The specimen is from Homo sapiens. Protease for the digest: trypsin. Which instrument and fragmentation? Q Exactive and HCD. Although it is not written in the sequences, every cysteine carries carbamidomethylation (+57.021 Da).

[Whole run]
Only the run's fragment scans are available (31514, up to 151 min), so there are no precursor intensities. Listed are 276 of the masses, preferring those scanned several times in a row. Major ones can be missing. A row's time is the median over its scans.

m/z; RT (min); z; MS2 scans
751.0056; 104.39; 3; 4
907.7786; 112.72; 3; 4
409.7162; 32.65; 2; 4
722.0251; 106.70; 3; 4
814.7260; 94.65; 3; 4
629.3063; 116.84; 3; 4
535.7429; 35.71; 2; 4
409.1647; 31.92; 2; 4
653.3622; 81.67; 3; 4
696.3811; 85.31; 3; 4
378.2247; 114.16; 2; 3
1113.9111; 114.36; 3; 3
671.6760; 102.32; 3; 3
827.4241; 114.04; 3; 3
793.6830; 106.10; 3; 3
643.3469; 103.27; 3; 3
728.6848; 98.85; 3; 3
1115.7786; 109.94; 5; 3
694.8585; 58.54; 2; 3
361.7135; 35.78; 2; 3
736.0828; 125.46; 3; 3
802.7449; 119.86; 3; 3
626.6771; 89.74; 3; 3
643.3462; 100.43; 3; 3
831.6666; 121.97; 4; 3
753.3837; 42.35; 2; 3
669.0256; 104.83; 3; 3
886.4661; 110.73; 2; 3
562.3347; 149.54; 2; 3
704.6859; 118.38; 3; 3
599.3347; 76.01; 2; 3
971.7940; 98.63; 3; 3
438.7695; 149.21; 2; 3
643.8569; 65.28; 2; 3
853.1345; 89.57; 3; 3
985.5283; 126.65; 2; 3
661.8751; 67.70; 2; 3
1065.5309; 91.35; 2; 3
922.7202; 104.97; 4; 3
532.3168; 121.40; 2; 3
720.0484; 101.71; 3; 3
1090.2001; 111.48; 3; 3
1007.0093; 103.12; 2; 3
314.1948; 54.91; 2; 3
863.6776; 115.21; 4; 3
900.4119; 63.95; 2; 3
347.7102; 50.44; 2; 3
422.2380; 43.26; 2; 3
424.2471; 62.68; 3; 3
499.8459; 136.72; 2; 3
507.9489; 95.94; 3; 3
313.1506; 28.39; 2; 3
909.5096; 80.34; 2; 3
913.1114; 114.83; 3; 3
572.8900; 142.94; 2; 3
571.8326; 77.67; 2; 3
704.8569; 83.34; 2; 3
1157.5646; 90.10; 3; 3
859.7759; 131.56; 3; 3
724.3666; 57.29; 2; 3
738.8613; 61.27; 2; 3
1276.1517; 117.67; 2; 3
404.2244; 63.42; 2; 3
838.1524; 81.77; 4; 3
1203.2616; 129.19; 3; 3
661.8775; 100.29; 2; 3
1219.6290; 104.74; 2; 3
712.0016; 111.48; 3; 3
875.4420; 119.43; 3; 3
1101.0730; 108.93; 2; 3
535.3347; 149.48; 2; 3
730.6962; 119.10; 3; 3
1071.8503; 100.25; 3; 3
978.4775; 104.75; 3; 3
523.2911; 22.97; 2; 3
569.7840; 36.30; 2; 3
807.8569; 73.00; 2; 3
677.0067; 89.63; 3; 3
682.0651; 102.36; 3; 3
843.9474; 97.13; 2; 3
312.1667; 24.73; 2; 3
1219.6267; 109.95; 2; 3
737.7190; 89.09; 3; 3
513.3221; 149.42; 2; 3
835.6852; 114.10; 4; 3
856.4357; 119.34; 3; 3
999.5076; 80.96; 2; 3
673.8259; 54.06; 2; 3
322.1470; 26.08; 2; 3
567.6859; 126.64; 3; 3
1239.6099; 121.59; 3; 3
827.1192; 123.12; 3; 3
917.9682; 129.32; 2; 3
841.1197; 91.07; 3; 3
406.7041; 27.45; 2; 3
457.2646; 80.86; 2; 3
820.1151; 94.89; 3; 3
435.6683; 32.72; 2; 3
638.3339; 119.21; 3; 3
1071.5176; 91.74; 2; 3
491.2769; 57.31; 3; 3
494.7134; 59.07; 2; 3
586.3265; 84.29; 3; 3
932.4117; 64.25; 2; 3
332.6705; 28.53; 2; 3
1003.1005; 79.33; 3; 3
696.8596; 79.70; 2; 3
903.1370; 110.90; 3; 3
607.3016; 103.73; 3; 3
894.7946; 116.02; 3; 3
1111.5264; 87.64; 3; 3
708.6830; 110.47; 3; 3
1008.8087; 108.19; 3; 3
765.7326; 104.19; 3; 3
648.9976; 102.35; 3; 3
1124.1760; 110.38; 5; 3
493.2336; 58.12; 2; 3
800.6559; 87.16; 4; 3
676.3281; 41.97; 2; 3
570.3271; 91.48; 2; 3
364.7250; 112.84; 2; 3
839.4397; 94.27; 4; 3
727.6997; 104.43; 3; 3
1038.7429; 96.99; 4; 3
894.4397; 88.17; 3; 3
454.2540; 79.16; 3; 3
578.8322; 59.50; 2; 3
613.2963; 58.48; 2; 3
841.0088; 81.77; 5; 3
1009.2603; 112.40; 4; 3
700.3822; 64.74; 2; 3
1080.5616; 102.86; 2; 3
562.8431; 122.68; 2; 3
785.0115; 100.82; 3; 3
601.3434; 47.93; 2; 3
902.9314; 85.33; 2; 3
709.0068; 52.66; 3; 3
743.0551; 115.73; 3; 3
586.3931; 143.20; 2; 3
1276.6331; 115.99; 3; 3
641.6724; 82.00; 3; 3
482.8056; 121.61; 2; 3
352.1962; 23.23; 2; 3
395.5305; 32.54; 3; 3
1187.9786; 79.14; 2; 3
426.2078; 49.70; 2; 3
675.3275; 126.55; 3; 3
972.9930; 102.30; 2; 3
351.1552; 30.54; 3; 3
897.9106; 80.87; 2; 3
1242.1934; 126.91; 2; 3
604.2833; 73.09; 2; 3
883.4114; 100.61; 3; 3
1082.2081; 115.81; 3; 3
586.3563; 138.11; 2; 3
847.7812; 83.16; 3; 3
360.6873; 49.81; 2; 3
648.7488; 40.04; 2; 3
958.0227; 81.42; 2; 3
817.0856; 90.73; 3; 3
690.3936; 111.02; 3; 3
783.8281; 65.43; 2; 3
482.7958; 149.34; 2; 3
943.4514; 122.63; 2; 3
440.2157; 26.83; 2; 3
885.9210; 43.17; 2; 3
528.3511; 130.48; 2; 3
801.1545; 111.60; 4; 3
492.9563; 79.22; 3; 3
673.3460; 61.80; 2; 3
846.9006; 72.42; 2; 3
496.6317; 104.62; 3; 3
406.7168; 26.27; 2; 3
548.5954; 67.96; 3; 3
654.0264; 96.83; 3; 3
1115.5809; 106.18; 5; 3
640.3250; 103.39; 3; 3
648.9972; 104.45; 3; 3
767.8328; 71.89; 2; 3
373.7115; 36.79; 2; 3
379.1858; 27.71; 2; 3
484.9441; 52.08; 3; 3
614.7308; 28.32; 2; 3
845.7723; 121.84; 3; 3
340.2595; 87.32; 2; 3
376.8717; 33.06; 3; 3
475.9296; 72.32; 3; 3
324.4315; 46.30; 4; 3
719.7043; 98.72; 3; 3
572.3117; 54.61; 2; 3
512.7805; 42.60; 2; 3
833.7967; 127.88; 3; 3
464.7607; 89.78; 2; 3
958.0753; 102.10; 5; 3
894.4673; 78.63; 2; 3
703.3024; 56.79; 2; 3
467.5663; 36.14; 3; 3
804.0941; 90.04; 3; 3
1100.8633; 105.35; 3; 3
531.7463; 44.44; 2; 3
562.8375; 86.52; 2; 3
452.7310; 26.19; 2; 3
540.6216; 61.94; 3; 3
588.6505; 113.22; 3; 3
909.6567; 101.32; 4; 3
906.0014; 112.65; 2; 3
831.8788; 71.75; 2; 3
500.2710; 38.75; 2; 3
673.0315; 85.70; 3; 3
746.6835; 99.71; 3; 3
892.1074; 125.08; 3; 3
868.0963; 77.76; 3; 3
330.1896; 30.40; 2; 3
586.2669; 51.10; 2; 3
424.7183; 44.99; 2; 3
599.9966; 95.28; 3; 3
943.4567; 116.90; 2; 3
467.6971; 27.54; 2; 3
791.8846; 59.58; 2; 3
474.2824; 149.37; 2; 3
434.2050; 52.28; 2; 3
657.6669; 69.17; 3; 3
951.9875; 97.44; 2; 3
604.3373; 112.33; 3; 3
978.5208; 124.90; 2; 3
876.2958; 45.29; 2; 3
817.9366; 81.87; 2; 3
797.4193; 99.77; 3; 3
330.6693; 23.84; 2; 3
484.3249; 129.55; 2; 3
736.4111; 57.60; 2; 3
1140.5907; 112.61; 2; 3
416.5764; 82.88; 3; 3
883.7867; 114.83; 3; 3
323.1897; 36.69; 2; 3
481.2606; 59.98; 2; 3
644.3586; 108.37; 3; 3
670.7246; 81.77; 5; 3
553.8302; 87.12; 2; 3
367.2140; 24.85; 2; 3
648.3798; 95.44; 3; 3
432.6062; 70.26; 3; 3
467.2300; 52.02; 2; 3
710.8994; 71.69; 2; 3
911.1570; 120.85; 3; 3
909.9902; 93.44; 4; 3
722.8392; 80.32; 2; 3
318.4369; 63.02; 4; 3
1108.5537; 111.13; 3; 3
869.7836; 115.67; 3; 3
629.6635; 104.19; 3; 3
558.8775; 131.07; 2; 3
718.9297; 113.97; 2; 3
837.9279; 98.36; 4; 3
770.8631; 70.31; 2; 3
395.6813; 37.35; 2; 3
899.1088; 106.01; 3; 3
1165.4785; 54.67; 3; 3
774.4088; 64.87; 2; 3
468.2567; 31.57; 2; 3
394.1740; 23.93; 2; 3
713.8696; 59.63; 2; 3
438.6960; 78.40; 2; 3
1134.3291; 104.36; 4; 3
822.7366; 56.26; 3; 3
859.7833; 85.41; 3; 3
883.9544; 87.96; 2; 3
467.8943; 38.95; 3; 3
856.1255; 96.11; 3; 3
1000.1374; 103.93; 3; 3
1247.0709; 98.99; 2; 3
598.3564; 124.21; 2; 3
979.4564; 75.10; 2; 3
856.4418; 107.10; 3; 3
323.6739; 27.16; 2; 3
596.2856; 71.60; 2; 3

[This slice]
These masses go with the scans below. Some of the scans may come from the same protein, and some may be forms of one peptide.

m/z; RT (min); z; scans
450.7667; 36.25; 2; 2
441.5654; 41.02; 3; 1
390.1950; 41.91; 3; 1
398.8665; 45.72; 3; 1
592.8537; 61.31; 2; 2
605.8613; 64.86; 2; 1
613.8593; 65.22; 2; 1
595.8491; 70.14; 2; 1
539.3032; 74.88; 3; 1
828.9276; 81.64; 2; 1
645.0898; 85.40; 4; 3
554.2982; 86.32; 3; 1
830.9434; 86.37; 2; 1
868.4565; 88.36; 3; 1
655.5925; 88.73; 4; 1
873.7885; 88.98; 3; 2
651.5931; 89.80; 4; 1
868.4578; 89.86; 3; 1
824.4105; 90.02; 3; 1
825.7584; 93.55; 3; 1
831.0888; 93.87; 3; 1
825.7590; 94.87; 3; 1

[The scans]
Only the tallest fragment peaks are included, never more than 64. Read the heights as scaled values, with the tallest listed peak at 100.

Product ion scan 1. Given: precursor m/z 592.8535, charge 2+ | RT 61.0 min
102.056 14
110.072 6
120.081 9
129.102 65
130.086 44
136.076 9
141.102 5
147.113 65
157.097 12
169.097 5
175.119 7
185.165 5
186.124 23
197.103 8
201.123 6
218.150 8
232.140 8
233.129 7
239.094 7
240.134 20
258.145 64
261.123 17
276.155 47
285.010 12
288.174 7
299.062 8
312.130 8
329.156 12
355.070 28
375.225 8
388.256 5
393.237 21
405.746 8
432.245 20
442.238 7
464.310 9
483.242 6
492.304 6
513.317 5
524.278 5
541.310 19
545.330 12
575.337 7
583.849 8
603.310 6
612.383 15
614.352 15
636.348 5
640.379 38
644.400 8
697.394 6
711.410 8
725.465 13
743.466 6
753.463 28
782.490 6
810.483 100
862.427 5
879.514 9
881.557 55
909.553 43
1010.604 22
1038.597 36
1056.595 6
Peak annotations: 147.113 = y1 +K | 276.155 = y2 +E | 375.225 = y3 +V | 432.245 = y4 +G | 545.330 = y5 +L | 644.400 = y6 +V | 743.466 = y7 +V | 329.156 = b3 +GRD | 442.238 = b4 +I | 541.310 = b5 +V | 640.379 = b6 +V | 753.463 = b7 +L | 810.483 = b8 +G | 405.746 = b8^2+ | 909.553 = b9 +V | 1038.597 = b10 +E | 129.102 = y1-H2O | 130.086 = y1-NH3 | 258.145 = y2-H2O | 197.103 = b2-NH3 | 312.130 = b3-NH3 | 524.278 = b5-NH3 | 513.317 = a5 | 612.383 = a6 | 725.465 = a7 | 782.490 = a8 | 881.557 = a9 | 1010.604 = a10 | 583.849 = prec-H2O^2+ | 157.097 = internal-GV | 102.056 = immonium E
Best match: GRDIVVLGVEK
Assignment confidence: firm
Other candidates: none
Source protein: Proteasome subunit alpha type-7 (PSMA7, O14818)

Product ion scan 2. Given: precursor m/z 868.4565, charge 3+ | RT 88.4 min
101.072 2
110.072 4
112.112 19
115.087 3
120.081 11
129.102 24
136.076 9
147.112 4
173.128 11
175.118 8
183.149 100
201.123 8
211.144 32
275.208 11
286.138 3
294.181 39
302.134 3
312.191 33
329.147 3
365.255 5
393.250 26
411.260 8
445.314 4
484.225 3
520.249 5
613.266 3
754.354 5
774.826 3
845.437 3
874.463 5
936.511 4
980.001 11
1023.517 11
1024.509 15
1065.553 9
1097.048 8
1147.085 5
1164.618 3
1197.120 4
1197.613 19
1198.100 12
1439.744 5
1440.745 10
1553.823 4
Peak annotations: 147.112 = y1 +K | 275.208 = y2 +K | 445.314 = y4 +AV | 936.511 = y8 | 1065.553 = y9 +E | 845.437 = y14^2+ | 980.001 = y17^2+ +PDG | 1023.517 = y18^2+ +S | 1097.048 = y19^2+ +F | 1197.120 = y21^2+ +TV | 211.144 = b2 +[Delta:H(2)C(2)]-AI | 312.191 = b3 +T | 411.260 = b4 +V | 1164.618 = b11 | 1439.744 = b13 +FQ | 129.102 = y1-H2O | 294.181 = b3-H2O | 393.250 = b4-H2O | 183.149 = a2 | 173.128 = internal-TV-CO | 201.123 = internal-TV | 329.147 = internal-AQE | 520.249 = internal-PDGHL | 101.072 = immonium Q | 110.072 = immonium H | 120.081 = immonium F | 136.076 = immonium Y
Best match: [Delta:H(2)C(2)]-AITVFSPDGHLFQVEYAQEAVKK
Assignment confidence: fair
Other candidates: none
Source protein: Proteasome subunit alpha type-7 (PSMA7, O14818) (or a close relative), if the peptide is right

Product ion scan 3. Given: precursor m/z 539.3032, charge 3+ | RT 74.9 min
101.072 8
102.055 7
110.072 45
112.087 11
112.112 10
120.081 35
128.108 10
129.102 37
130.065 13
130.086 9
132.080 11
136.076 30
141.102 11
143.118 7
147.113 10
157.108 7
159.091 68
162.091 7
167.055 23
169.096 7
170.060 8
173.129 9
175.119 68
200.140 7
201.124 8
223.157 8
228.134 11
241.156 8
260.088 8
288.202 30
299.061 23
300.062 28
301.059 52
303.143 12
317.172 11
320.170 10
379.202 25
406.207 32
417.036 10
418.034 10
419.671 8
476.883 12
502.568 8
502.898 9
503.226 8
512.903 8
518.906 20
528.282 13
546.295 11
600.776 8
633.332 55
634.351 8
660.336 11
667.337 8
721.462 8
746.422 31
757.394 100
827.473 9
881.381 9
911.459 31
Peak annotations: 175.119 = y1 +R | 546.295 = y4 +KQD | 660.336 = y5 +N | 757.394 = y6 +P | 379.202 = y6^2+ | 406.207 = b3 +[Delta:H(2)C(2)]-ELH | 633.332 = b5 +IN | 317.172 = b5^2+ | 746.422 = b6 +L | 157.108 = y1-H2O | 528.282 = y4-H2O | 241.156 = a2 | 101.072 = immonium Q | 102.055 = immonium E | 110.072 = immonium H | 112.087 = immonium R-NH3
Best match: [Delta:H(2)C(2)]-ELHINLIPNKQDR
Assignment confidence: fair
Other candidates: none
Source protein: Heat shock protein HSP 90-alpha (HSP90AA1, P07900), if the peptide is right

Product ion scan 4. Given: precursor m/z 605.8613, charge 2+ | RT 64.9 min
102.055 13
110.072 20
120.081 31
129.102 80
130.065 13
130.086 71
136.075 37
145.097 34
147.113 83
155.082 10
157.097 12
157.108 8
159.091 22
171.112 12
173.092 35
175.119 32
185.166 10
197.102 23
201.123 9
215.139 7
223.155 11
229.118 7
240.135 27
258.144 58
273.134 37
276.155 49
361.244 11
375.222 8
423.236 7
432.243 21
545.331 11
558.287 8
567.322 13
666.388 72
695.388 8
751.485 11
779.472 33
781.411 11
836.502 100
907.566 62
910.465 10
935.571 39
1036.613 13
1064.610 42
Peak annotations: no assignments
Best match: not identified

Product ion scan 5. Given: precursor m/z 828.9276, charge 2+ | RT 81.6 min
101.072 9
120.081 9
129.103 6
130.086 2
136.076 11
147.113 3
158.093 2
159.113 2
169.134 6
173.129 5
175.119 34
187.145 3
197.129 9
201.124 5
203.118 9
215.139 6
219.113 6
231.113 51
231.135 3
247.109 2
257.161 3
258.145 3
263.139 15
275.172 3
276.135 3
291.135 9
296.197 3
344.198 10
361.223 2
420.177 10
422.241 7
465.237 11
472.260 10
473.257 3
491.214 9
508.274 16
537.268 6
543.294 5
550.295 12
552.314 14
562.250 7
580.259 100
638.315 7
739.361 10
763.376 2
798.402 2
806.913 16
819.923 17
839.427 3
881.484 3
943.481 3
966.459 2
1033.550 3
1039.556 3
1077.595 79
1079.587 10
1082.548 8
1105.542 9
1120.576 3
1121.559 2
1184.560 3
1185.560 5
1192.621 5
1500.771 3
Peak annotations: 175.119 = y1 +R | 552.314 = y4 +YIT | 1077.595 = y9 | 1192.621 = y10 +D | 215.139 = b2 +LT | 465.237 = b4 +VE[Cation:Na] | 580.259 = b5 +D | 1105.542 = b10 | 158.093 = y1-NH3 | 763.376 = y13-H2O^2+ | 197.129 = b2-H2O | 296.197 = b3-H2O | 562.250 = b5-H2O | 187.145 = a2 | 819.923 = prec-H2O^2+ | 173.129 = internal-TV-CO | 201.124 = internal-TV | 136.076 = immonium Y
Best match: LTVEDPVTVEYITR plus a sodium ion in place of a proton (+21.982 Da), site not determined
Assignment confidence: tentative
Other candidates: none
Source protein: Proteasome subunit alpha type-7 (PSMA7, O14818) (or a close relative), if the peptide is right

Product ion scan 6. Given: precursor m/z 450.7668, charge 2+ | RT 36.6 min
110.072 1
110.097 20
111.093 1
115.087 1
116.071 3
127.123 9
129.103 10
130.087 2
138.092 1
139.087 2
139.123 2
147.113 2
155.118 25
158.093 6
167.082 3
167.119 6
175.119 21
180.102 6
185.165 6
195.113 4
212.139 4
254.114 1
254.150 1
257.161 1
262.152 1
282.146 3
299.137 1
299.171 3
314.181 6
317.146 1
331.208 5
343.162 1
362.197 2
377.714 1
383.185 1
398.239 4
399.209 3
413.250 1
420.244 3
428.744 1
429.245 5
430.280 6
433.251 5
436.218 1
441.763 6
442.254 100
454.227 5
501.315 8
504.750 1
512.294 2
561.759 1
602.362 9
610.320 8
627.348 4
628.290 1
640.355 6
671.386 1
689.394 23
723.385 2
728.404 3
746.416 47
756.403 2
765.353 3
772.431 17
Peak annotations: 175.119 = y1 +R | 331.208 = y3 +GV | 430.280 = y4 +V | 501.315 = y5 +A | 602.362 = y6 +T | 689.394 = y7 +S | 746.416 = y8 +G | 155.118 = b1 +[Delta:H(2)C(2)]-K | 212.139 = b2 +G | 299.171 = b3 +S | 627.348 = b7 | 158.093 = y1-NH3 | 257.161 = y2-NH3 | 413.250 = y4-NH3 | 671.386 = y7-H2O | 728.404 = y8-H2O | 195.113 = b2-NH3 | 282.146 = b3-NH3 | 454.227 = b5-NH3 | 610.320 = b7-NH3 | 127.123 = a1 | 441.763 = prec-H2O^2+ | 442.254 = prec-NH3^2+ | 317.146 = internal-GSTA
Best match: [Delta:H(2)C(2)]-KGSTAVGVR
Assignment confidence: good
Other candidates: none
Source protein: Proteasome subunit alpha type-7 (PSMA7, O14818)

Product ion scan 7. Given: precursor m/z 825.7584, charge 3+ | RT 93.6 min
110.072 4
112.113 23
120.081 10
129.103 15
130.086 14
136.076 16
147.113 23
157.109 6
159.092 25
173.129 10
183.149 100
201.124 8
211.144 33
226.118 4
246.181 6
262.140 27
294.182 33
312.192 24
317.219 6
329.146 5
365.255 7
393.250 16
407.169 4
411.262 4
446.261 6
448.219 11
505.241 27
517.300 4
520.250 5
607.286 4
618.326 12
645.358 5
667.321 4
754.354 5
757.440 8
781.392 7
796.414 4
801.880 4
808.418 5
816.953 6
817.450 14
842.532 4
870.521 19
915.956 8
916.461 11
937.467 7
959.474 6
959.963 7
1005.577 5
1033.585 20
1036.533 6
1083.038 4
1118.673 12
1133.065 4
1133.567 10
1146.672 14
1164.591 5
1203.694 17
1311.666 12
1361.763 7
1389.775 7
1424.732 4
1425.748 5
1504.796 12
Peak annotations: 147.113 = y1 +K | 246.181 = y2 +V | 317.219 = y3 +A | 446.261 = y4 +E | 808.418 = y7 +YAQ | 937.467 = y8 +E | 1036.533 = y9 +V | 1424.732 = y12 +LFQ | 781.392 = y13^2+ +H | 959.474 = y17^2+ | 1133.065 = y20^2+ +TVF | 211.144 = b2 +[Delta:H(2)C(2)]-AI | 312.192 = b3 +T | 411.262 = b4 +V | 645.358 = b6 +FS | 1164.591 = b11 | 1311.666 = b12 +F | 915.956 = b16^2+ | 129.103 = y1-H2O | 130.086 = y1-NH3 | 294.182 = b3-H2O | 393.250 = b4-H2O | 183.149 = a2 | 173.129 = internal-TV-CO | 201.124 = internal-TV | 329.146 = internal-AQE | 407.169 = internal-PDGH | 520.250 = internal-PDGHL | 667.321 = internal-PDGHLF | 110.072 = immonium H | 120.081 = immonium F | 136.076 = immonium Y | 916.461 = b16^2+ isotope | 1133.567 = y20^2+ isotope
Best match: [Delta:H(2)C(2)]-AITVFSPDGHLFQVEYAQEAVK
Assignment confidence: good
Other candidates: none
Source protein: Proteasome subunit alpha type-7 (PSMA7, O14818) (or a close relative)

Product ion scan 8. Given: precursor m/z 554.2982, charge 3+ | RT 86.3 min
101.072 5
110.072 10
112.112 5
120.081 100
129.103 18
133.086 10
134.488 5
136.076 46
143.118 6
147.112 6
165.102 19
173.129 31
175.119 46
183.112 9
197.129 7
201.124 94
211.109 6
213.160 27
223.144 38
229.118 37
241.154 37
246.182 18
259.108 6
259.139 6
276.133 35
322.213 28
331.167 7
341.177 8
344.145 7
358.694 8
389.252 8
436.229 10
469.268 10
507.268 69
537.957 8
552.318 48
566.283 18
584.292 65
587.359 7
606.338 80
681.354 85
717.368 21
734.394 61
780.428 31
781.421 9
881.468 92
Peak annotations: 175.119 = y1 +R | 389.252 = y3 +IT | 552.318 = y4 +Y | 341.177 = y5^2+ +E | 241.154 = b2 +[Delta:H(2)C(2)]-LT | 469.268 = b4 +VE | 584.292 = b5 +D | 681.354 = b6 +P | 780.428 = b7 +V | 881.468 = b8 +T | 259.139 = y2-NH3 | 223.144 = b2-H2O | 322.213 = b3-H2O | 566.283 = b5-H2O | 112.112 = a1 | 213.160 = a2 | 173.129 = internal-TV-CO | 183.112 = internal-TV-H2O | 197.129 = internal-PV | 201.124 = internal-TV | 211.109 = internal-VE-H2O | 229.118 = internal-VE | 344.145 = internal-VED | 136.076 = immonium Y
Best match: [Delta:H(2)C(2)]-LTVEDPVTVEYITR
Assignment confidence: good
Other candidates: none
Source protein: Proteasome subunit alpha type-7 (PSMA7, O14818) (or a close relative)

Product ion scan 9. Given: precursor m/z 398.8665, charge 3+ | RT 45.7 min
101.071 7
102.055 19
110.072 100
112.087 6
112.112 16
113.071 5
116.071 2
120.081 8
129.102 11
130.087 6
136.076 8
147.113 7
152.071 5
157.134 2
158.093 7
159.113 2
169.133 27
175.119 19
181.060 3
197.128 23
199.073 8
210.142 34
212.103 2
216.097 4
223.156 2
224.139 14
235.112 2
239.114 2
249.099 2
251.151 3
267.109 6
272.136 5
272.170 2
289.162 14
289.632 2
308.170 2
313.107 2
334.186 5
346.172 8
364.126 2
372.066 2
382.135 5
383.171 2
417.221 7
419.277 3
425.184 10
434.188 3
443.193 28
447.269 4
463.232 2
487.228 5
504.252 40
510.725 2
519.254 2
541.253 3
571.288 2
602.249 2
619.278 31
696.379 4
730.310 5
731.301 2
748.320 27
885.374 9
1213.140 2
Peak annotations: 175.119 = y1 +R | 289.162 = y2 +N | 417.221 = y3 +Q | 504.252 = y4 +S | 619.278 = y5 +D | 748.320 = y6 +E | 885.374 = y7 +H | 443.193 = y7^2+ | 197.128 = b2 +[Delta:H(2)C(2)]-LG | 447.269 = b4 +IH | 224.139 = b4^2+ | 346.172 = b6^2+ +ED | 158.093 = y1-NH3 | 272.136 = y2-NH3 | 487.228 = y4-NH3 | 602.249 = y5-NH3 | 730.310 = y6-H2O | 731.301 = y6-NH3 | 434.188 = y7-H2O^2+ | 112.112 = a1 | 169.133 = a2 | 419.277 = a4 | 216.097 = internal-SQ | 223.156 = internal-IH-CO | 239.114 = internal-HE-CO | 249.099 = internal-HE-H2O | 251.151 = internal-IH | 267.109 = internal-HE | 308.170 = internal-GIH | 364.126 = internal-HED-H2O | 382.135 = internal-HED | 101.071 = immonium Q | 102.055 = immonium E | 110.072 = immonium H | 112.087 = immonium R-NH3
Best match: [Delta:H(2)C(2)]-LGIHEDSQNR
Assignment confidence: good
Other candidates: none
Source protein: Heat shock protein HSP 90-alpha (HSP90AA1, P07900)

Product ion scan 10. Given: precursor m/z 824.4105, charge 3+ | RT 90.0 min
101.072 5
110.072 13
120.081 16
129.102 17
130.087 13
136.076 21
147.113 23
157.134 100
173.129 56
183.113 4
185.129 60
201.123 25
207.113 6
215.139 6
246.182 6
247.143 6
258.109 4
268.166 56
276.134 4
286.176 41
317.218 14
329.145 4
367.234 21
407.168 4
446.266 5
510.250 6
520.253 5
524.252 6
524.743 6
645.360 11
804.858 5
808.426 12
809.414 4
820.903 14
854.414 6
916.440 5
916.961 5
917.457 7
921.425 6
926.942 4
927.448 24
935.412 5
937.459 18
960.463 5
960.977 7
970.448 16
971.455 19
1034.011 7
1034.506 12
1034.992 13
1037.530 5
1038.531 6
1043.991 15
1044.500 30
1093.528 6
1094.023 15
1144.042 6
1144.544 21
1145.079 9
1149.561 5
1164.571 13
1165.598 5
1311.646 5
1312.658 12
Relative to scan 7, the neutral mass is about 4.04 Da lighter. The peaks in common include scan 7's y1, y2, y3, y4, y7 and y8.
Peak annotations: 147.113 = y1 +K | 246.182 = y2 +V | 317.218 = y3 +A | 446.266 = y4 +E | 645.360 = y6 +AQ | 808.426 = y7 +Y | 937.459 = y8 +E | 1164.571 = y10 +QV | 1311.646 = y11 +F | 926.942 = y16^2+ | 970.448 = y17^2+ +S | 1043.991 = y18^2+ +F | 1093.528 = y19^2+ +V | 1144.042 = y20^2+ +T | 185.129 = b2 +AI | 286.176 = b3 +T | 524.252 = b10^2+ | 129.102 = y1-H2O | 130.087 = y1-NH3 | 510.250 = y9-NH3^2+ | 1034.992 = y18-H2O^2+ | 268.166 = b3-H2O | 367.234 = b4-H2O | 157.134 = a2 | 173.129 = internal-TV-CO | 183.113 = internal-TV-H2O | 201.123 = internal-TV | 215.139 = internal-IT | 247.143 = internal-VF | 258.109 = internal-QE | 276.134 = internal-FQ | 329.145 = internal-AQE | 101.072 = immonium Q | 110.072 = immonium H | 120.081 = immonium F | 136.076 = immonium Y | 1044.500 = y18^2+ isotope
Best match: AITVFSPDGHLFQVEYAQEAVK, carrying a sodium ion in place of a proton (+21.982 Da) at an undetermined site
Assignment confidence: good
Other candidates: none
Source protein: Proteasome subunit alpha type-7 (PSMA7, O14818) (or a close relative)

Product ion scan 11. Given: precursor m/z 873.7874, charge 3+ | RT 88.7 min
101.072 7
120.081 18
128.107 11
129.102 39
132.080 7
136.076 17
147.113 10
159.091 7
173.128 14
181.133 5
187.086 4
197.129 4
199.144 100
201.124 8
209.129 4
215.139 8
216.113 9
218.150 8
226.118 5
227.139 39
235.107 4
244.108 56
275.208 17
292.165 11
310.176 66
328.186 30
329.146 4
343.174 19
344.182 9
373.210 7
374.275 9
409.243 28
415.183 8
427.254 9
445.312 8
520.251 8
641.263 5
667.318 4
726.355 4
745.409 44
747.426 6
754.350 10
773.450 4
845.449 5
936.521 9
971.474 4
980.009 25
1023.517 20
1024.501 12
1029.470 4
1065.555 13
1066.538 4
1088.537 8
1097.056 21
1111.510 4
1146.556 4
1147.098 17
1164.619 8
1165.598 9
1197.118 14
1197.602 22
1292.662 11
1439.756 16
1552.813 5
Peak annotations: 147.113 = y1 +K | 275.208 = y2 +K | 374.275 = y3 +V | 445.312 = y4 +A | 773.450 = y7 +AQE | 936.521 = y8 +Y | 1065.555 = y9 +E | 1164.619 = y10 +V | 1292.662 = y11 +Q | 1439.756 = y12 +F | 1552.813 = y13 +L | 845.449 = y14^2+ +H | 980.009 = y17^2+ +PDG | 1097.056 = y19^2+ +FS | 1197.118 = y21^2+ +TV | 227.139 = b2 +[Acetyl]-AI | 328.186 = b3 +T | 427.254 = b4 +V | 1023.517 = b18^2+ | 129.102 = y1-H2O | 971.474 = y17-NH3^2+ | 1088.537 = y19-NH3^2+ | 209.129 = b2-H2O | 310.176 = b3-H2O | 409.243 = b4-H2O | 199.144 = a2 | 173.128 = internal-TV-CO | 197.129 = internal-IT-H2O | 201.124 = internal-TV | 215.139 = internal-IT | 235.107 = internal-FS | 329.146 = internal-AQE | 520.251 = internal-PDGHL | 667.318 = internal-PDGHLF | 101.072 = immonium Q | 120.081 = immonium F | 136.076 = immonium Y
Best match: [Acetyl]-AITVFSPDGHLFQVEYAQEAVKK
Assignment confidence: fair
Other candidates: none
Source protein: Proteasome subunit alpha type-7 (PSMA7, O14818) (or a close relative), if the peptide is right

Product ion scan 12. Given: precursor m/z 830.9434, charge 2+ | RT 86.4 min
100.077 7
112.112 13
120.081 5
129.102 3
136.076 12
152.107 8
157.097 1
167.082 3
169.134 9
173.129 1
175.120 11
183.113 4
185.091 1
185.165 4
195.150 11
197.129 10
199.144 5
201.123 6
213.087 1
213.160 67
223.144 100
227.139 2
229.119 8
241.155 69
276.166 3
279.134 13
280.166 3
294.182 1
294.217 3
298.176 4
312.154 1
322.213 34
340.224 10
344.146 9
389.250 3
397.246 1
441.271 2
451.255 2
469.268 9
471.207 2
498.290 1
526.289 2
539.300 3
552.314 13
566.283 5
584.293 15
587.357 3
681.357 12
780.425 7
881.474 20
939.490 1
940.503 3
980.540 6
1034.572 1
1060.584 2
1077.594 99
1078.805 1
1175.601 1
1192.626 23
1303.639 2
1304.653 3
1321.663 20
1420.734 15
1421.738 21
Same neutral mass as scan 8, at another charge and at about the same time. Recurring here: scan 8's b4, b5, b6, b7, b8, y1, y3 and y4.
Peak annotations: 175.120 = y1 +R | 276.166 = y2 +T | 389.250 = y3 +I | 552.314 = y4 +Y | 1077.594 = y9 | 539.300 = y9^2+ | 1192.626 = y10 +D | 1321.663 = y11 +E | 1420.734 = y12 +V | 241.155 = b2 +[Delta:H(2)C(2)]-LT | 340.224 = b3 +V | 469.268 = b4 +E | 584.293 = b5 +D | 681.357 = b6 +P | 780.425 = b7 +V | 881.474 = b8 +T | 980.540 = b9 +V | 1060.584 = y9-NH3 | 1175.601 = y10-NH3 | 1303.639 = y11-H2O | 1304.653 = y11-NH3 | 223.144 = b2-H2O | 322.213 = b3-H2O | 451.255 = b4-H2O | 566.283 = b5-H2O | 112.112 = a1 | 213.160 = a2 | 441.271 = a4 | 169.134 = internal-PV-CO | 173.129 = internal-TV-CO | 183.113 = internal-TV-H2O | 185.091 = internal-DP-CO | 197.129 = internal-PV | 201.123 = internal-TV | 213.087 = internal-DP | 229.119 = internal-VE | 280.166 = internal-PVT-H2O | 298.176 = internal-PVT | 312.154 = internal-DPV | 344.146 = internal-VED | 397.246 = internal-PVTV | 526.289 = internal-PVTVE | 136.076 = immonium Y | 1421.738 = y12 isotope
Best match: [Delta:H(2)C(2)]-LTVEDPVTVEYITR
Assignment confidence: fair
Other candidates: none
Source protein: Proteasome subunit alpha type-7 (PSMA7, O14818) (or a close relative), if the peptide is right

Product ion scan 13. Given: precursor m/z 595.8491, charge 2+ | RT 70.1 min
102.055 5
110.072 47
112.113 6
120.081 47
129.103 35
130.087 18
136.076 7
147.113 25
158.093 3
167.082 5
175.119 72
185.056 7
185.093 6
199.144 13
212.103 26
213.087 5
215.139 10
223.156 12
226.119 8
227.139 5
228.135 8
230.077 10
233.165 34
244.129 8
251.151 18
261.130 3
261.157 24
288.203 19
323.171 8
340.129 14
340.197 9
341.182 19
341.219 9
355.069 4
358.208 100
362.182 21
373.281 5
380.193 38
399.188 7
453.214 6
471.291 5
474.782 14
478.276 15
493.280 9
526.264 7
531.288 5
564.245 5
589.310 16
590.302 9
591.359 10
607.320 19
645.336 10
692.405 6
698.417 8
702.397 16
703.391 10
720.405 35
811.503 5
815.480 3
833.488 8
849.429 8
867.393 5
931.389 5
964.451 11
Peak annotations: 147.113 = y1 +K | 261.157 = y2 +N | 358.208 = y3 +P | 471.291 = y4 +I | 698.417 = y6 +NL | 811.503 = y7 +I | 474.782 = y8^2+ +H | 380.193 = b3 +ELH | 493.280 = b4 +I | 607.320 = b5 +N | 720.405 = b6 +L | 833.488 = b7 +I | 129.103 = y1-H2O | 130.087 = y1-NH3 | 244.129 = y2-NH3 | 340.197 = y3-H2O | 341.182 = y3-NH3 | 362.182 = b3-H2O | 589.310 = b5-H2O | 702.397 = b6-H2O | 815.480 = b7-H2O | 102.055 = a1 | 215.139 = a2 | 692.405 = a6 | 212.103 = internal-PN | 223.156 = internal-LH-CO | 228.135 = internal-IN | 251.151 = internal-LH | 341.219 = internal-INL | 478.276 = internal-LHIN | 110.072 = immonium H
Best match: ELHINLIPNK
Assignment confidence: firm
Other candidates: none
Source protein: Heat shock protein HSP 90-alpha (HSP90AA1, P07900) (or a close relative)

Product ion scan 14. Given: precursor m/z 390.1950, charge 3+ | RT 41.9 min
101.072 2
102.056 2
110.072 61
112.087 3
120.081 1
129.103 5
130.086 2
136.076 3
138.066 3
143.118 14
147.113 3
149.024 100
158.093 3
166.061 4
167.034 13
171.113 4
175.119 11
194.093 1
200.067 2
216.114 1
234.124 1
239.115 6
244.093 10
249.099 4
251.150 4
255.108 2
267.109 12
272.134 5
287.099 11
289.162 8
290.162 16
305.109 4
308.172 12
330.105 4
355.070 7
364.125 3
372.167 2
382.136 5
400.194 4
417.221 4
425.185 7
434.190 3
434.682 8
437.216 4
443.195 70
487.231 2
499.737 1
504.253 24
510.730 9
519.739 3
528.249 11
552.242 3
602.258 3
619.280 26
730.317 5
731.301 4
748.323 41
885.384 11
Relative to scan 9, the neutral mass is about 26.01 Da lighter. The peaks in common include scan 9's y1, y2, y3, y4, y5, y6, y7 and y7^2+. Shifted by that mass: scan 9's b2 to 171.113.
Peak annotations: 175.119 = y1 +R | 289.162 = y2 +N | 417.221 = y3 +Q | 504.253 = y4 +S | 619.280 = y5 +D | 748.323 = y6 +E | 885.384 = y7 +H | 443.195 = y7^2+ | 499.737 = y8^2+ +I | 528.249 = y9^2+ +G | 171.113 = b2 +LG | 158.093 = y1-NH3 | 272.134 = y2-NH3 | 400.194 = y3-NH3 | 487.231 = y4-NH3 | 602.258 = y5-NH3 | 730.317 = y6-H2O | 731.301 = y6-NH3 | 434.190 = y7-H2O^2+ | 434.682 = y7-NH3^2+ | 519.739 = y9-NH3^2+ | 143.118 = a2 | 239.115 = internal-HE-CO | 249.099 = internal-HE-H2O | 251.150 = internal-IH | 267.109 = internal-HE | 308.172 = internal-GIH | 364.125 = internal-HED-H2O | 382.136 = internal-HED | 437.216 = internal-GIHE | 101.072 = immonium Q | 102.056 = immonium E | 110.072 = immonium H | 112.087 = immonium R-NH3
Best match: LGIHEDSQNR
Assignment confidence: firm
Other candidates: none
Source protein: Heat shock protein HSP 90-alpha (HSP90AA1, P07900)

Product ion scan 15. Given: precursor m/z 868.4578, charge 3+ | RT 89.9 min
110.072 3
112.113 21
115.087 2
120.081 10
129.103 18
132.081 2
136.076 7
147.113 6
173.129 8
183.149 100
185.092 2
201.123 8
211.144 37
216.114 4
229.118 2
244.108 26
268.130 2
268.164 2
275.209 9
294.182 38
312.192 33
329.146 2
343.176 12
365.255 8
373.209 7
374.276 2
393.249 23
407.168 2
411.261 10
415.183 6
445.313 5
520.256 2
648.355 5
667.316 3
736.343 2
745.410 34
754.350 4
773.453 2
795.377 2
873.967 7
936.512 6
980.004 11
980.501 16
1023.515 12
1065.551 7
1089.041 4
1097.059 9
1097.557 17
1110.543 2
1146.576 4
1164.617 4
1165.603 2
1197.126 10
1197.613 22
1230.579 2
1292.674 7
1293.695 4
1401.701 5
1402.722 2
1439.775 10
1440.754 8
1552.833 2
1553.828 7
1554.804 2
Compared with scan 7, the neutral mass is about 128.10 Da heavier. The peaks in common include that scan's b2, b3, b4, b11 and y1. Moved by the same mass: that scan's y2 to 374.276 (y3 here), y3 to 445.313 (y4 here), y7 to 936.512 (y8 here), y8 to 1065.551 (y9 here), y12 to 1552.833 (y13 here).
Peak annotations: 147.113 = y1 +K | 275.209 = y2 +K | 374.276 = y3 +V | 445.313 = y4 +A | 773.453 = y7 +AQE | 936.512 = y8 +Y | 1065.551 = y9 +E | 1292.674 = y11 +QV | 1439.775 = y12 +F | 1552.833 = y13 +L | 873.967 = y15^2+ +GH | 980.004 = y17^2+ +PD | 1023.515 = y18^2+ +S | 1097.059 = y19^2+ +F | 1146.576 = y20^2+ +V | 1197.126 = y21^2+ +T | 211.144 = b2 +[Delta:H(2)C(2)]-AI | 312.192 = b3 +T | 411.261 = b4 +V | 1164.617 = b11 | 129.103 = y1-H2O | 294.182 = b3-H2O | 393.249 = b4-H2O | 183.149 = a2 | 173.129 = internal-TV-CO | 185.092 = internal-SP | 201.123 = internal-TV | 229.118 = internal-VE | 329.146 = internal-AQE | 407.168 = internal-PDGH | 520.256 = internal-PDGHL | 667.316 = internal-PDGHLF | 110.072 = immonium H | 120.081 = immonium F | 136.076 = immonium Y | 980.501 = y17^2+ isotope | 1097.557 = y19^2+ isotope
Best match: [Delta:H(2)C(2)]-AITVFSPDGHLFQVEYAQEAVKK
Assignment confidence: good
Other candidates: none
Source protein: Proteasome subunit alpha type-7 (PSMA7, O14818) (or a close relative)

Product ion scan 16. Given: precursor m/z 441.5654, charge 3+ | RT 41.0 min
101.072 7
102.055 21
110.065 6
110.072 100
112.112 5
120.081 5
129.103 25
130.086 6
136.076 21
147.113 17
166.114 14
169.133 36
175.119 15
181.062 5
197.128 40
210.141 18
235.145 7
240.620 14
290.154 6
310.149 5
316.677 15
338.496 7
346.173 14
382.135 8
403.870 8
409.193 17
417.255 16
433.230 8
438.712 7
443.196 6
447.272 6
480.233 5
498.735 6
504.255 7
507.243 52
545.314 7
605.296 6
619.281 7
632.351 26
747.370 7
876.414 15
Against scan 9, this peptide measures about 128.10 Da heavier. Recurring here: that scan's b2, b4 and b6^2+. Shifted by that mass: that scan's y2 to 417.255 (y3 here), y3 to 545.314 (y4 here), y4 to 632.351 (y5 here), y5 to 747.370 (y6 here), y6 to 876.414 (y7 here).
Peak annotations: 147.113 = y1 +K | 417.255 = y3 +NR | 545.314 = y4 +Q | 632.351 = y5 +S | 316.677 = y5^2+ | 747.370 = y6 +D | 876.414 = y7 +E | 438.712 = y7^2+ | 507.243 = y8^2+ +H | 338.496 = y8^3+ | 197.128 = b2 +[Delta:H(2)C(2)]-LG | 447.272 = b4 +IH | 346.173 = b6^2+ +ED | 129.103 = y1-H2O | 130.086 = y1-NH3 | 498.735 = y8-NH3^2+ | 112.112 = a1 | 169.133 = a2 | 382.135 = internal-HED | 101.072 = immonium Q | 102.055 = immonium E | 110.072 = immonium H
Best match: [Delta:H(2)C(2)]-LGIHEDSQNRK
Assignment confidence: fair
Other candidates: none
Source protein: Heat shock protein HSP 90-alpha (HSP90AA1, P07900), if the peptide is right

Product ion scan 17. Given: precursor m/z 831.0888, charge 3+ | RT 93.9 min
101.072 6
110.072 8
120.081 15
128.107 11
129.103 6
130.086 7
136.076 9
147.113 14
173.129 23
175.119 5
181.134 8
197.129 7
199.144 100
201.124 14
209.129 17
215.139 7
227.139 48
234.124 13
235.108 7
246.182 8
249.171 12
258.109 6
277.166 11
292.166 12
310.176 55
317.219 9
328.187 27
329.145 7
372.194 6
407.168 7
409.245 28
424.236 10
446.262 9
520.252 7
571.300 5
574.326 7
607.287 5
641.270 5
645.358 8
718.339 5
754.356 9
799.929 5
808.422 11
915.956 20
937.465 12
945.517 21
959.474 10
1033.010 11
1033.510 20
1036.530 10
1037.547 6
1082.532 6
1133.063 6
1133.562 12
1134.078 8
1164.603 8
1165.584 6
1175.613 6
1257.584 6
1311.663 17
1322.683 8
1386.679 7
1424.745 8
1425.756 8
Relative to scan 7, the neutral mass is about 15.99 Da heavier. Recurring here: scan 7's y2, y3, y4, y7, y8, y9, y12 and y20^2+. Shifted by that mass: scan 7's b2 to 227.139, b3 to 328.187.
Peak annotations: 147.113 = y1 +K | 246.182 = y2 +V | 317.219 = y3 +A | 446.262 = y4 +E | 645.358 = y6 +AQ | 808.422 = y7 +Y | 937.465 = y8 +E | 1036.530 = y9 +V | 1311.663 = y11 +FQ | 1424.745 = y12 +L | 915.956 = y16^2+ | 1033.010 = y18^2+ +FS | 1082.532 = y19^2+ +V | 1133.063 = y20^2+ +T | 227.139 = b2 +[Acetyl]-AI | 328.187 = b3 +T | 574.326 = b5 +VF | 959.474 = b17^2+ | 129.103 = y1-H2O | 130.086 = y1-NH3 | 209.129 = b2-H2O | 310.176 = b3-H2O | 409.245 = b4-H2O | 199.144 = a2 | 173.129 = internal-TV-CO | 197.129 = internal-IT-H2O | 201.124 = internal-TV | 215.139 = internal-IT | 235.108 = internal-FS | 258.109 = internal-QE | 329.145 = internal-AQE | 407.168 = internal-PDGH | 520.252 = internal-PDGHL | 101.072 = immonium Q | 110.072 = immonium H | 120.081 = immonium F | 136.076 = immonium Y | 1033.510 = y18^2+ isotope | 1133.562 = y20^2+ isotope | 1425.756 = y12 isotope
Best match: [Acetyl]-AITVFSPDGHLFQVEYAQEAVK
Assignment confidence: good
Other candidates: none
Source protein: Proteasome subunit alpha type-7 (PSMA7, O14818) (or a close relative)

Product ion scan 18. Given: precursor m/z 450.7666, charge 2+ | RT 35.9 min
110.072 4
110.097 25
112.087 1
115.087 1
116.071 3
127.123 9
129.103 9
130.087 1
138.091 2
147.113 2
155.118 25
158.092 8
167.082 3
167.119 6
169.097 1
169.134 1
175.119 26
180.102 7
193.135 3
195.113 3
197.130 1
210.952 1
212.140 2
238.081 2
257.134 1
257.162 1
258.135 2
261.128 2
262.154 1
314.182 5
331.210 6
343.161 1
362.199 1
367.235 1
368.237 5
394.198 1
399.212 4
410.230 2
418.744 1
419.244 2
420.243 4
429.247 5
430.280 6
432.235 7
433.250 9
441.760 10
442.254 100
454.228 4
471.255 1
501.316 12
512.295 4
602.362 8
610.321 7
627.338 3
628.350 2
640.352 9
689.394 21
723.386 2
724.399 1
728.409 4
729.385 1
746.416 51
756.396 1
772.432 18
The same precursor as scan 6. The peaks in common include that scan's b2, y1, y3, y4, y5, y6, y7 and y8.
Peak annotations: 175.119 = y1 +R | 331.210 = y3 +GV | 430.280 = y4 +V | 501.316 = y5 +A | 602.362 = y6 +T | 689.394 = y7 +S | 746.416 = y8 +G | 155.118 = b1 +[Delta:H(2)C(2)]-K | 212.140 = b2 +G | 471.255 = b5 +STA | 158.092 = y1-NH3 | 257.162 = y2-NH3 | 728.409 = y8-H2O | 729.385 = y8-NH3 | 195.113 = b2-NH3 | 454.228 = b5-NH3 | 610.321 = b7-NH3 | 127.123 = a1 | 441.760 = prec-H2O^2+ | 442.254 = prec-NH3^2+ | 112.087 = immonium R-NH3
Best match: [Delta:H(2)C(2)]-KGSTAVGVR
Assignment confidence: good
Other candidates: none
Source protein: Proteasome subunit alpha type-7 (PSMA7, O14818)

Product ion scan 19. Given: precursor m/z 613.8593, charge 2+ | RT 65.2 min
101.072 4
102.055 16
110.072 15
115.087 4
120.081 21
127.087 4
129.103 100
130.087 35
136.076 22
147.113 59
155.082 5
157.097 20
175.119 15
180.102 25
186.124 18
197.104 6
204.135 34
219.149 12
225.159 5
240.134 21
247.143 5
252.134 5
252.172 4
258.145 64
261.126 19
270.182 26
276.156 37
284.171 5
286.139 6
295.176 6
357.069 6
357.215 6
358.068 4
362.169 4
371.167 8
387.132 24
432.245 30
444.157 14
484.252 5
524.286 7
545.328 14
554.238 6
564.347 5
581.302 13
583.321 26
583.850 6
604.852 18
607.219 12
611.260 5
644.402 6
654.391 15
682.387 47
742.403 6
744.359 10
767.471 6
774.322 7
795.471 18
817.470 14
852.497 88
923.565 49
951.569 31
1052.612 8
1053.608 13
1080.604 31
Peak annotations: 147.113 = y1 +K | 276.156 = y2 +E | 432.245 = y4 +GV | 545.328 = y5 +L | 644.402 = y6 +V | 564.347 = y10^2+ | 371.167 = b3 +[Acetyl]-GRD | 484.252 = b4 +I | 583.321 = b5 +V | 682.387 = b6 +V | 795.471 = b7 +L | 852.497 = b8 +G | 951.569 = b9 +V | 1080.604 = b10 +E | 129.103 = y1-H2O | 130.087 = y1-NH3 | 258.145 = y2-H2O | 357.215 = y3-H2O | 654.391 = a6 | 923.565 = a9 | 1052.612 = a10 | 604.852 = prec-H2O^2+ | 157.097 = internal-GV | 270.182 = internal-VLG | 286.139 = internal-GVE | 102.055 = immonium E
Best match: [Acetyl]-GRDIVVLGVEK
Assignment confidence: speculative
Other candidates: none
Source protein: Proteasome subunit alpha type-7 (PSMA7, O14818), if the peptide is right

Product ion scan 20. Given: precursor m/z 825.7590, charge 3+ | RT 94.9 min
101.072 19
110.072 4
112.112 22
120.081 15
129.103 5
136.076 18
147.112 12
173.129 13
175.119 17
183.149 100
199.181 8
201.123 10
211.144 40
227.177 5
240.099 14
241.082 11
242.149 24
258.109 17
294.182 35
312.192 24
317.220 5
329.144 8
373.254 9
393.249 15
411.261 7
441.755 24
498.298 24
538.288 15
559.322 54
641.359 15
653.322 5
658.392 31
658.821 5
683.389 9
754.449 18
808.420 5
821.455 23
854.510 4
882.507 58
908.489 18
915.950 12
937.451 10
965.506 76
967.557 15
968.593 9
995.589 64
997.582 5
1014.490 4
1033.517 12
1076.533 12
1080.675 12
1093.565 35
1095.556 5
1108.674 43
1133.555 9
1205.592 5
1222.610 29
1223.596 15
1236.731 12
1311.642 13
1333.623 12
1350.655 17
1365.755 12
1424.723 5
Peak annotations: 147.112 = y1 +K | 317.220 = y3 +AV | 808.420 = y7 | 937.451 = y8 +E | 1311.642 = y11 +FQV | 1424.723 = y12 +L | 211.144 = b2 +[Delta:H(2)C(2)]-AI | 312.192 = b3 +T | 411.261 = b4 +V | 915.950 = b16^2+ | 129.103 = y1-H2O | 294.182 = b3-H2O | 393.249 = b4-H2O | 1033.517 = b10-H2O | 183.149 = a2 | 329.144 = internal-AQE | 101.072 = immonium Q | 110.072 = immonium H | 120.081 = immonium F | 136.076 = immonium Y
Best match: [Delta:H(2)C(2)]-AITVFSPDGHLFQVEYAQEAVK
Assignment confidence: tentative
Other candidates: none
Source protein: Proteasome subunit alpha type-7 (PSMA7, O14818) (or a close relative), if the peptide is right

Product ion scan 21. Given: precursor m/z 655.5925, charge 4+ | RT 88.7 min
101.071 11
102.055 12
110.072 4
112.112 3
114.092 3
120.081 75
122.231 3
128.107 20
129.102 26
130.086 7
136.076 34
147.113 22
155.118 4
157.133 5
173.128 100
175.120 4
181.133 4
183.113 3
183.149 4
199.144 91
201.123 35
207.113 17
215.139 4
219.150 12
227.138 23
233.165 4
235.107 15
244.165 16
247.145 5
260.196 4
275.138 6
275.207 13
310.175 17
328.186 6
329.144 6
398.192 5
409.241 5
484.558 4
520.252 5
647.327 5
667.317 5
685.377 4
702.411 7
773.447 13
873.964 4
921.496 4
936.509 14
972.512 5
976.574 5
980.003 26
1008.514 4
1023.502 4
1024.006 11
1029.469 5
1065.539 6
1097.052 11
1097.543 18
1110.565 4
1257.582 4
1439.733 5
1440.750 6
Compared with scan 17, this peptide measures about 128.10 Da heavier. Shared peaks include scan 17's b2, b3 and y1. Shifted by that mass, divided by the ion's charge: scan 17's b17^2+ to 1023.502 (b18^2+ here), y6 to 773.447 (y7 here), y7 to 936.509 (y8 here), y8 to 1065.539 (y9 here), y11 to 1439.733 (y12 here).
Peak annotations: 147.113 = y1 +K | 275.207 = y2 +K | 702.411 = y6 | 773.447 = y7 +A | 936.509 = y8 +Y | 1065.539 = y9 +E | 1439.733 = y12 +FQV | 873.964 = y15^2+ +GHL | 980.003 = y17^2+ +PD | 1097.052 = y19^2+ +FS | 227.138 = b2 +[Acetyl]-AI | 328.186 = b3 +T | 1023.502 = b18^2+ | 129.102 = y1-H2O | 130.086 = y1-NH3 | 685.377 = y6-NH3 | 310.175 = b3-H2O | 409.241 = b4-H2O | 199.144 = a2 | 173.128 = internal-TV-CO | 183.113 = internal-TV-H2O | 201.123 = internal-TV | 207.113 = internal-FS-CO | 215.139 = internal-IT | 219.150 = internal-VF-CO | 235.107 = internal-FS | 247.145 = internal-VF | 329.144 = internal-AQE | 520.252 = internal-PDGHL | 667.317 = internal-PDGHLF | 101.071 = immonium Q | 102.055 = immonium E | 110.072 = immonium H | 120.081 = immonium F | 136.076 = immonium Y
Best match: [Acetyl]-AITVFSPDGHLFQVEYAQEAVKK
Assignment confidence: fair
Other candidates: none
Source protein: Proteasome subunit alpha type-7 (PSMA7, O14818) (or a close relative), if the peptide is right

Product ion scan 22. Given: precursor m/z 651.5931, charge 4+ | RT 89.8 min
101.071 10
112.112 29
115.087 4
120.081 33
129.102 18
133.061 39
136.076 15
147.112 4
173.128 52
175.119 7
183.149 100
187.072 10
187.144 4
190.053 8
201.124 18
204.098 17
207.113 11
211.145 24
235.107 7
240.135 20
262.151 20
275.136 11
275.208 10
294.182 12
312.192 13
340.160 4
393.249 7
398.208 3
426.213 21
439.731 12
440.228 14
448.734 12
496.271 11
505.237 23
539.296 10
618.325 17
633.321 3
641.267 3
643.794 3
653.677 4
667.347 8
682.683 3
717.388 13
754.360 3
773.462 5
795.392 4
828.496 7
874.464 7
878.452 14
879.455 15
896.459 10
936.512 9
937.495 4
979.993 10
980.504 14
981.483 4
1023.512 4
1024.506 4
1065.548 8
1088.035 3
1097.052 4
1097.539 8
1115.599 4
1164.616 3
The same neutral mass as scan 15, at another charge and at about the same time. Recurring here: scan 15's y1, y2, y7, y8, y9, y17^2+, y18^2+ and y19^2+.
Peak annotations: 147.112 = y1 +K | 275.208 = y2 +K | 773.462 = y7 | 936.512 = y8 +Y | 1065.548 = y9 +E | 979.993 = y17^2+ | 653.677 = y17^3+ | 1023.512 = y18^2+ +S | 682.683 = y18^3+ | 1097.052 = y19^2+ +F | 211.145 = b2 +[Delta:H(2)C(2)]-AI | 312.192 = b3 +T | 1164.616 = b11 | 129.102 = y1-H2O | 1088.035 = y19-H2O^2+ | 294.182 = b3-H2O | 393.249 = b4-H2O | 896.459 = b9-H2O | 183.149 = a2 | 101.071 = immonium Q | 120.081 = immonium F | 136.076 = immonium Y
Best match: [Delta:H(2)C(2)]-AITVFSPDGHLFQVEYAQEAVKK
Assignment confidence: fair
Other candidates: none
Source protein: Proteasome subunit alpha type-7 (PSMA7, O14818) (or a close relative), if the peptide is right

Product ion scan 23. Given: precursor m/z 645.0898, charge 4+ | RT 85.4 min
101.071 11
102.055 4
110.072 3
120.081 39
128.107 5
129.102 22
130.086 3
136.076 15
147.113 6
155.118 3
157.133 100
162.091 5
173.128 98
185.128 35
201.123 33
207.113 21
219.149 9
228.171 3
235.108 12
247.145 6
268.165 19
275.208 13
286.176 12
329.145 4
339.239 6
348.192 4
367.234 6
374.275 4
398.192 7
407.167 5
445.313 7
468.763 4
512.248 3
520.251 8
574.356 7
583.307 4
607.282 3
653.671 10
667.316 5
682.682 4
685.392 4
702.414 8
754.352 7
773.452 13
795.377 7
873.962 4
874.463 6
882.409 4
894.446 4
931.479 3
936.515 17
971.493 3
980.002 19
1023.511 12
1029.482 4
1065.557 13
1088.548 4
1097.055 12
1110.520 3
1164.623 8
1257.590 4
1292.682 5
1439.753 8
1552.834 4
Compared with scan 15, this peptide measures about 26.02 Da lighter. Recurring here: that scan's y9, y11, y12, y13, y15^2+, y17^2+, y18^2+ and y19^2+. Moved by the same mass: that scan's b2 to 185.128, b3 to 286.176.
Peak annotations: 147.113 = y1 +K | 275.208 = y2 +K | 374.275 = y3 +V | 445.313 = y4 +A | 574.356 = y5 +E | 702.414 = y6 +Q | 773.452 = y7 +A | 936.515 = y8 +Y | 468.763 = y8^2+ | 1065.557 = y9 +E | 1164.623 = y10 +V | 1292.682 = y11 +Q | 1439.753 = y12 +F | 1552.834 = y13 +L | 873.962 = y15^2+ +GH | 931.479 = y16^2+ +D | 980.002 = y17^2+ +P | 653.671 = y17^3+ | 1023.511 = y18^2+ +S | 682.682 = y18^3+ | 1097.055 = y19^2+ +F | 185.128 = b2 +AI | 286.176 = b3 +T | 129.102 = y1-H2O | 130.086 = y1-NH3 | 685.392 = y6-NH3 | 971.493 = y17-NH3^2+ | 1088.548 = y19-NH3^2+ | 268.165 = b3-H2O | 367.234 = b4-H2O | 157.133 = a2 | 173.128 = internal-TV-CO | 201.123 = internal-TV | 207.113 = internal-FS-CO | 219.149 = internal-VF-CO | 228.171 = internal-VK | 235.108 = internal-FS | 247.145 = internal-VF | 329.145 = internal-AQE | 348.192 = internal-TVF | 407.167 = internal-PDGH | 520.251 = internal-PDGHL | 667.316 = internal-PDGHLF | 101.071 = immonium Q | 102.055 = immonium E | 110.072 = immonium H | 120.081 = immonium F | 136.076 = immonium Y | 874.463 = y15^2+ isotope
Best match: AITVFSPDGHLFQVEYAQEAVKK
Assignment confidence: firm
Other candidates: none
Source protein: Proteasome subunit alpha type-7 (PSMA7, O14818) (or a close relative)

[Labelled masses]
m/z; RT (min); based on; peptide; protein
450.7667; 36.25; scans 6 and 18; [Delta:H(2)C(2)]-KGSTAVGVR; PSMA7
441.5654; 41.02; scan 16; [Delta:H(2)C(2)]-LGIHEDSQNRK (uncertain); HSP90AA1, if the peptide is right
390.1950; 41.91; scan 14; LGIHEDSQNR; HSP90AA1
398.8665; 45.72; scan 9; [Delta:H(2)C(2)]-LGIHEDSQNR; HSP90AA1
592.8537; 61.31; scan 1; GRDIVVLGVEK; PSMA7
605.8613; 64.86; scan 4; unassigned; -
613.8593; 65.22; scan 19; [Acetyl]-GRDIVVLGVEK (only a guess); PSMA7, if the peptide is right
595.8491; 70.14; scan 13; ELHINLIPNK; HSP90AA1 (or a close relative)
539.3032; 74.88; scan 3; [Delta:H(2)C(2)]-ELHINLIPNKQDR (uncertain); HSP90AA1, if the peptide is right
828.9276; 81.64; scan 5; LTVEDPVTVEYITR + a sodium ion in place of a proton (+21.982 Da) (site open) (only a guess); PSMA7 (or a close relative), if the peptide is right
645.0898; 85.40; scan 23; AITVFSPDGHLFQVEYAQEAVKK; PSMA7 (or a close relative)
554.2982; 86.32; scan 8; [Delta:H(2)C(2)]-LTVEDPVTVEYITR; PSMA7 (or a close relative)
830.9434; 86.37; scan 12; [Delta:H(2)C(2)]-LTVEDPVTVEYITR (uncertain); PSMA7 (or a close relative), if the peptide is right
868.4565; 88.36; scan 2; [Delta:H(2)C(2)]-AITVFSPDGHLFQVEYAQEAVKK (uncertain); PSMA7 (or a close relative), if the peptide is right
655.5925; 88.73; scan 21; [Acetyl]-AITVFSPDGHLFQVEYAQEAVKK (uncertain); PSMA7 (or a close relative), if the peptide is right
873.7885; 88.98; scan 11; [Acetyl]-AITVFSPDGHLFQVEYAQEAVKK (uncertain); PSMA7 (or a close relative), if the peptide is right
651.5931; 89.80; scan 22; [Delta:H(2)C(2)]-AITVFSPDGHLFQVEYAQEAVKK (uncertain); PSMA7 (or a close relative), if the peptide is right
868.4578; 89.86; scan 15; [Delta:H(2)C(2)]-AITVFSPDGHLFQVEYAQEAVKK; PSMA7 (or a close relative)
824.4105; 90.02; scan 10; AITVFSPDGHLFQVEYAQEAVK + a sodium ion in place of a proton (+21.982 Da) (site open); PSMA7 (or a close relative)
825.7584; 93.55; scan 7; [Delta:H(2)C(2)]-AITVFSPDGHLFQVEYAQEAVK; PSMA7 (or a close relative)
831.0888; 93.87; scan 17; [Acetyl]-AITVFSPDGHLFQVEYAQEAVK; PSMA7 (or a close relative)
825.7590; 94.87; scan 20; [Delta:H(2)C(2)]-AITVFSPDGHLFQVEYAQEAVK (only a guess); PSMA7 (or a close relative), if the peptide is right

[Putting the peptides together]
- Scans 1, 6, 7, 8, 10, 15, 17, 18 and 23: 5 peptides of Proteasome subunit alpha type-7 (PSMA7, O14818). These scans cover residues 6-47 and 96-109 of its 248 residues. 3 of the peptides could also come from a close relative. Scans 2, 5, 11, 12, 19, 20, 21 and 22 may belong here too.
- Scans 9, 13 and 14: 2 peptides of Heat shock protein HSP 90-alpha (HSP90AA1, P07900). These scans cover residues 75-84 and 447-456 of its 732 residues. 1 of the peptides could also come from a close relative. Scans 3 and 16 may belong here too.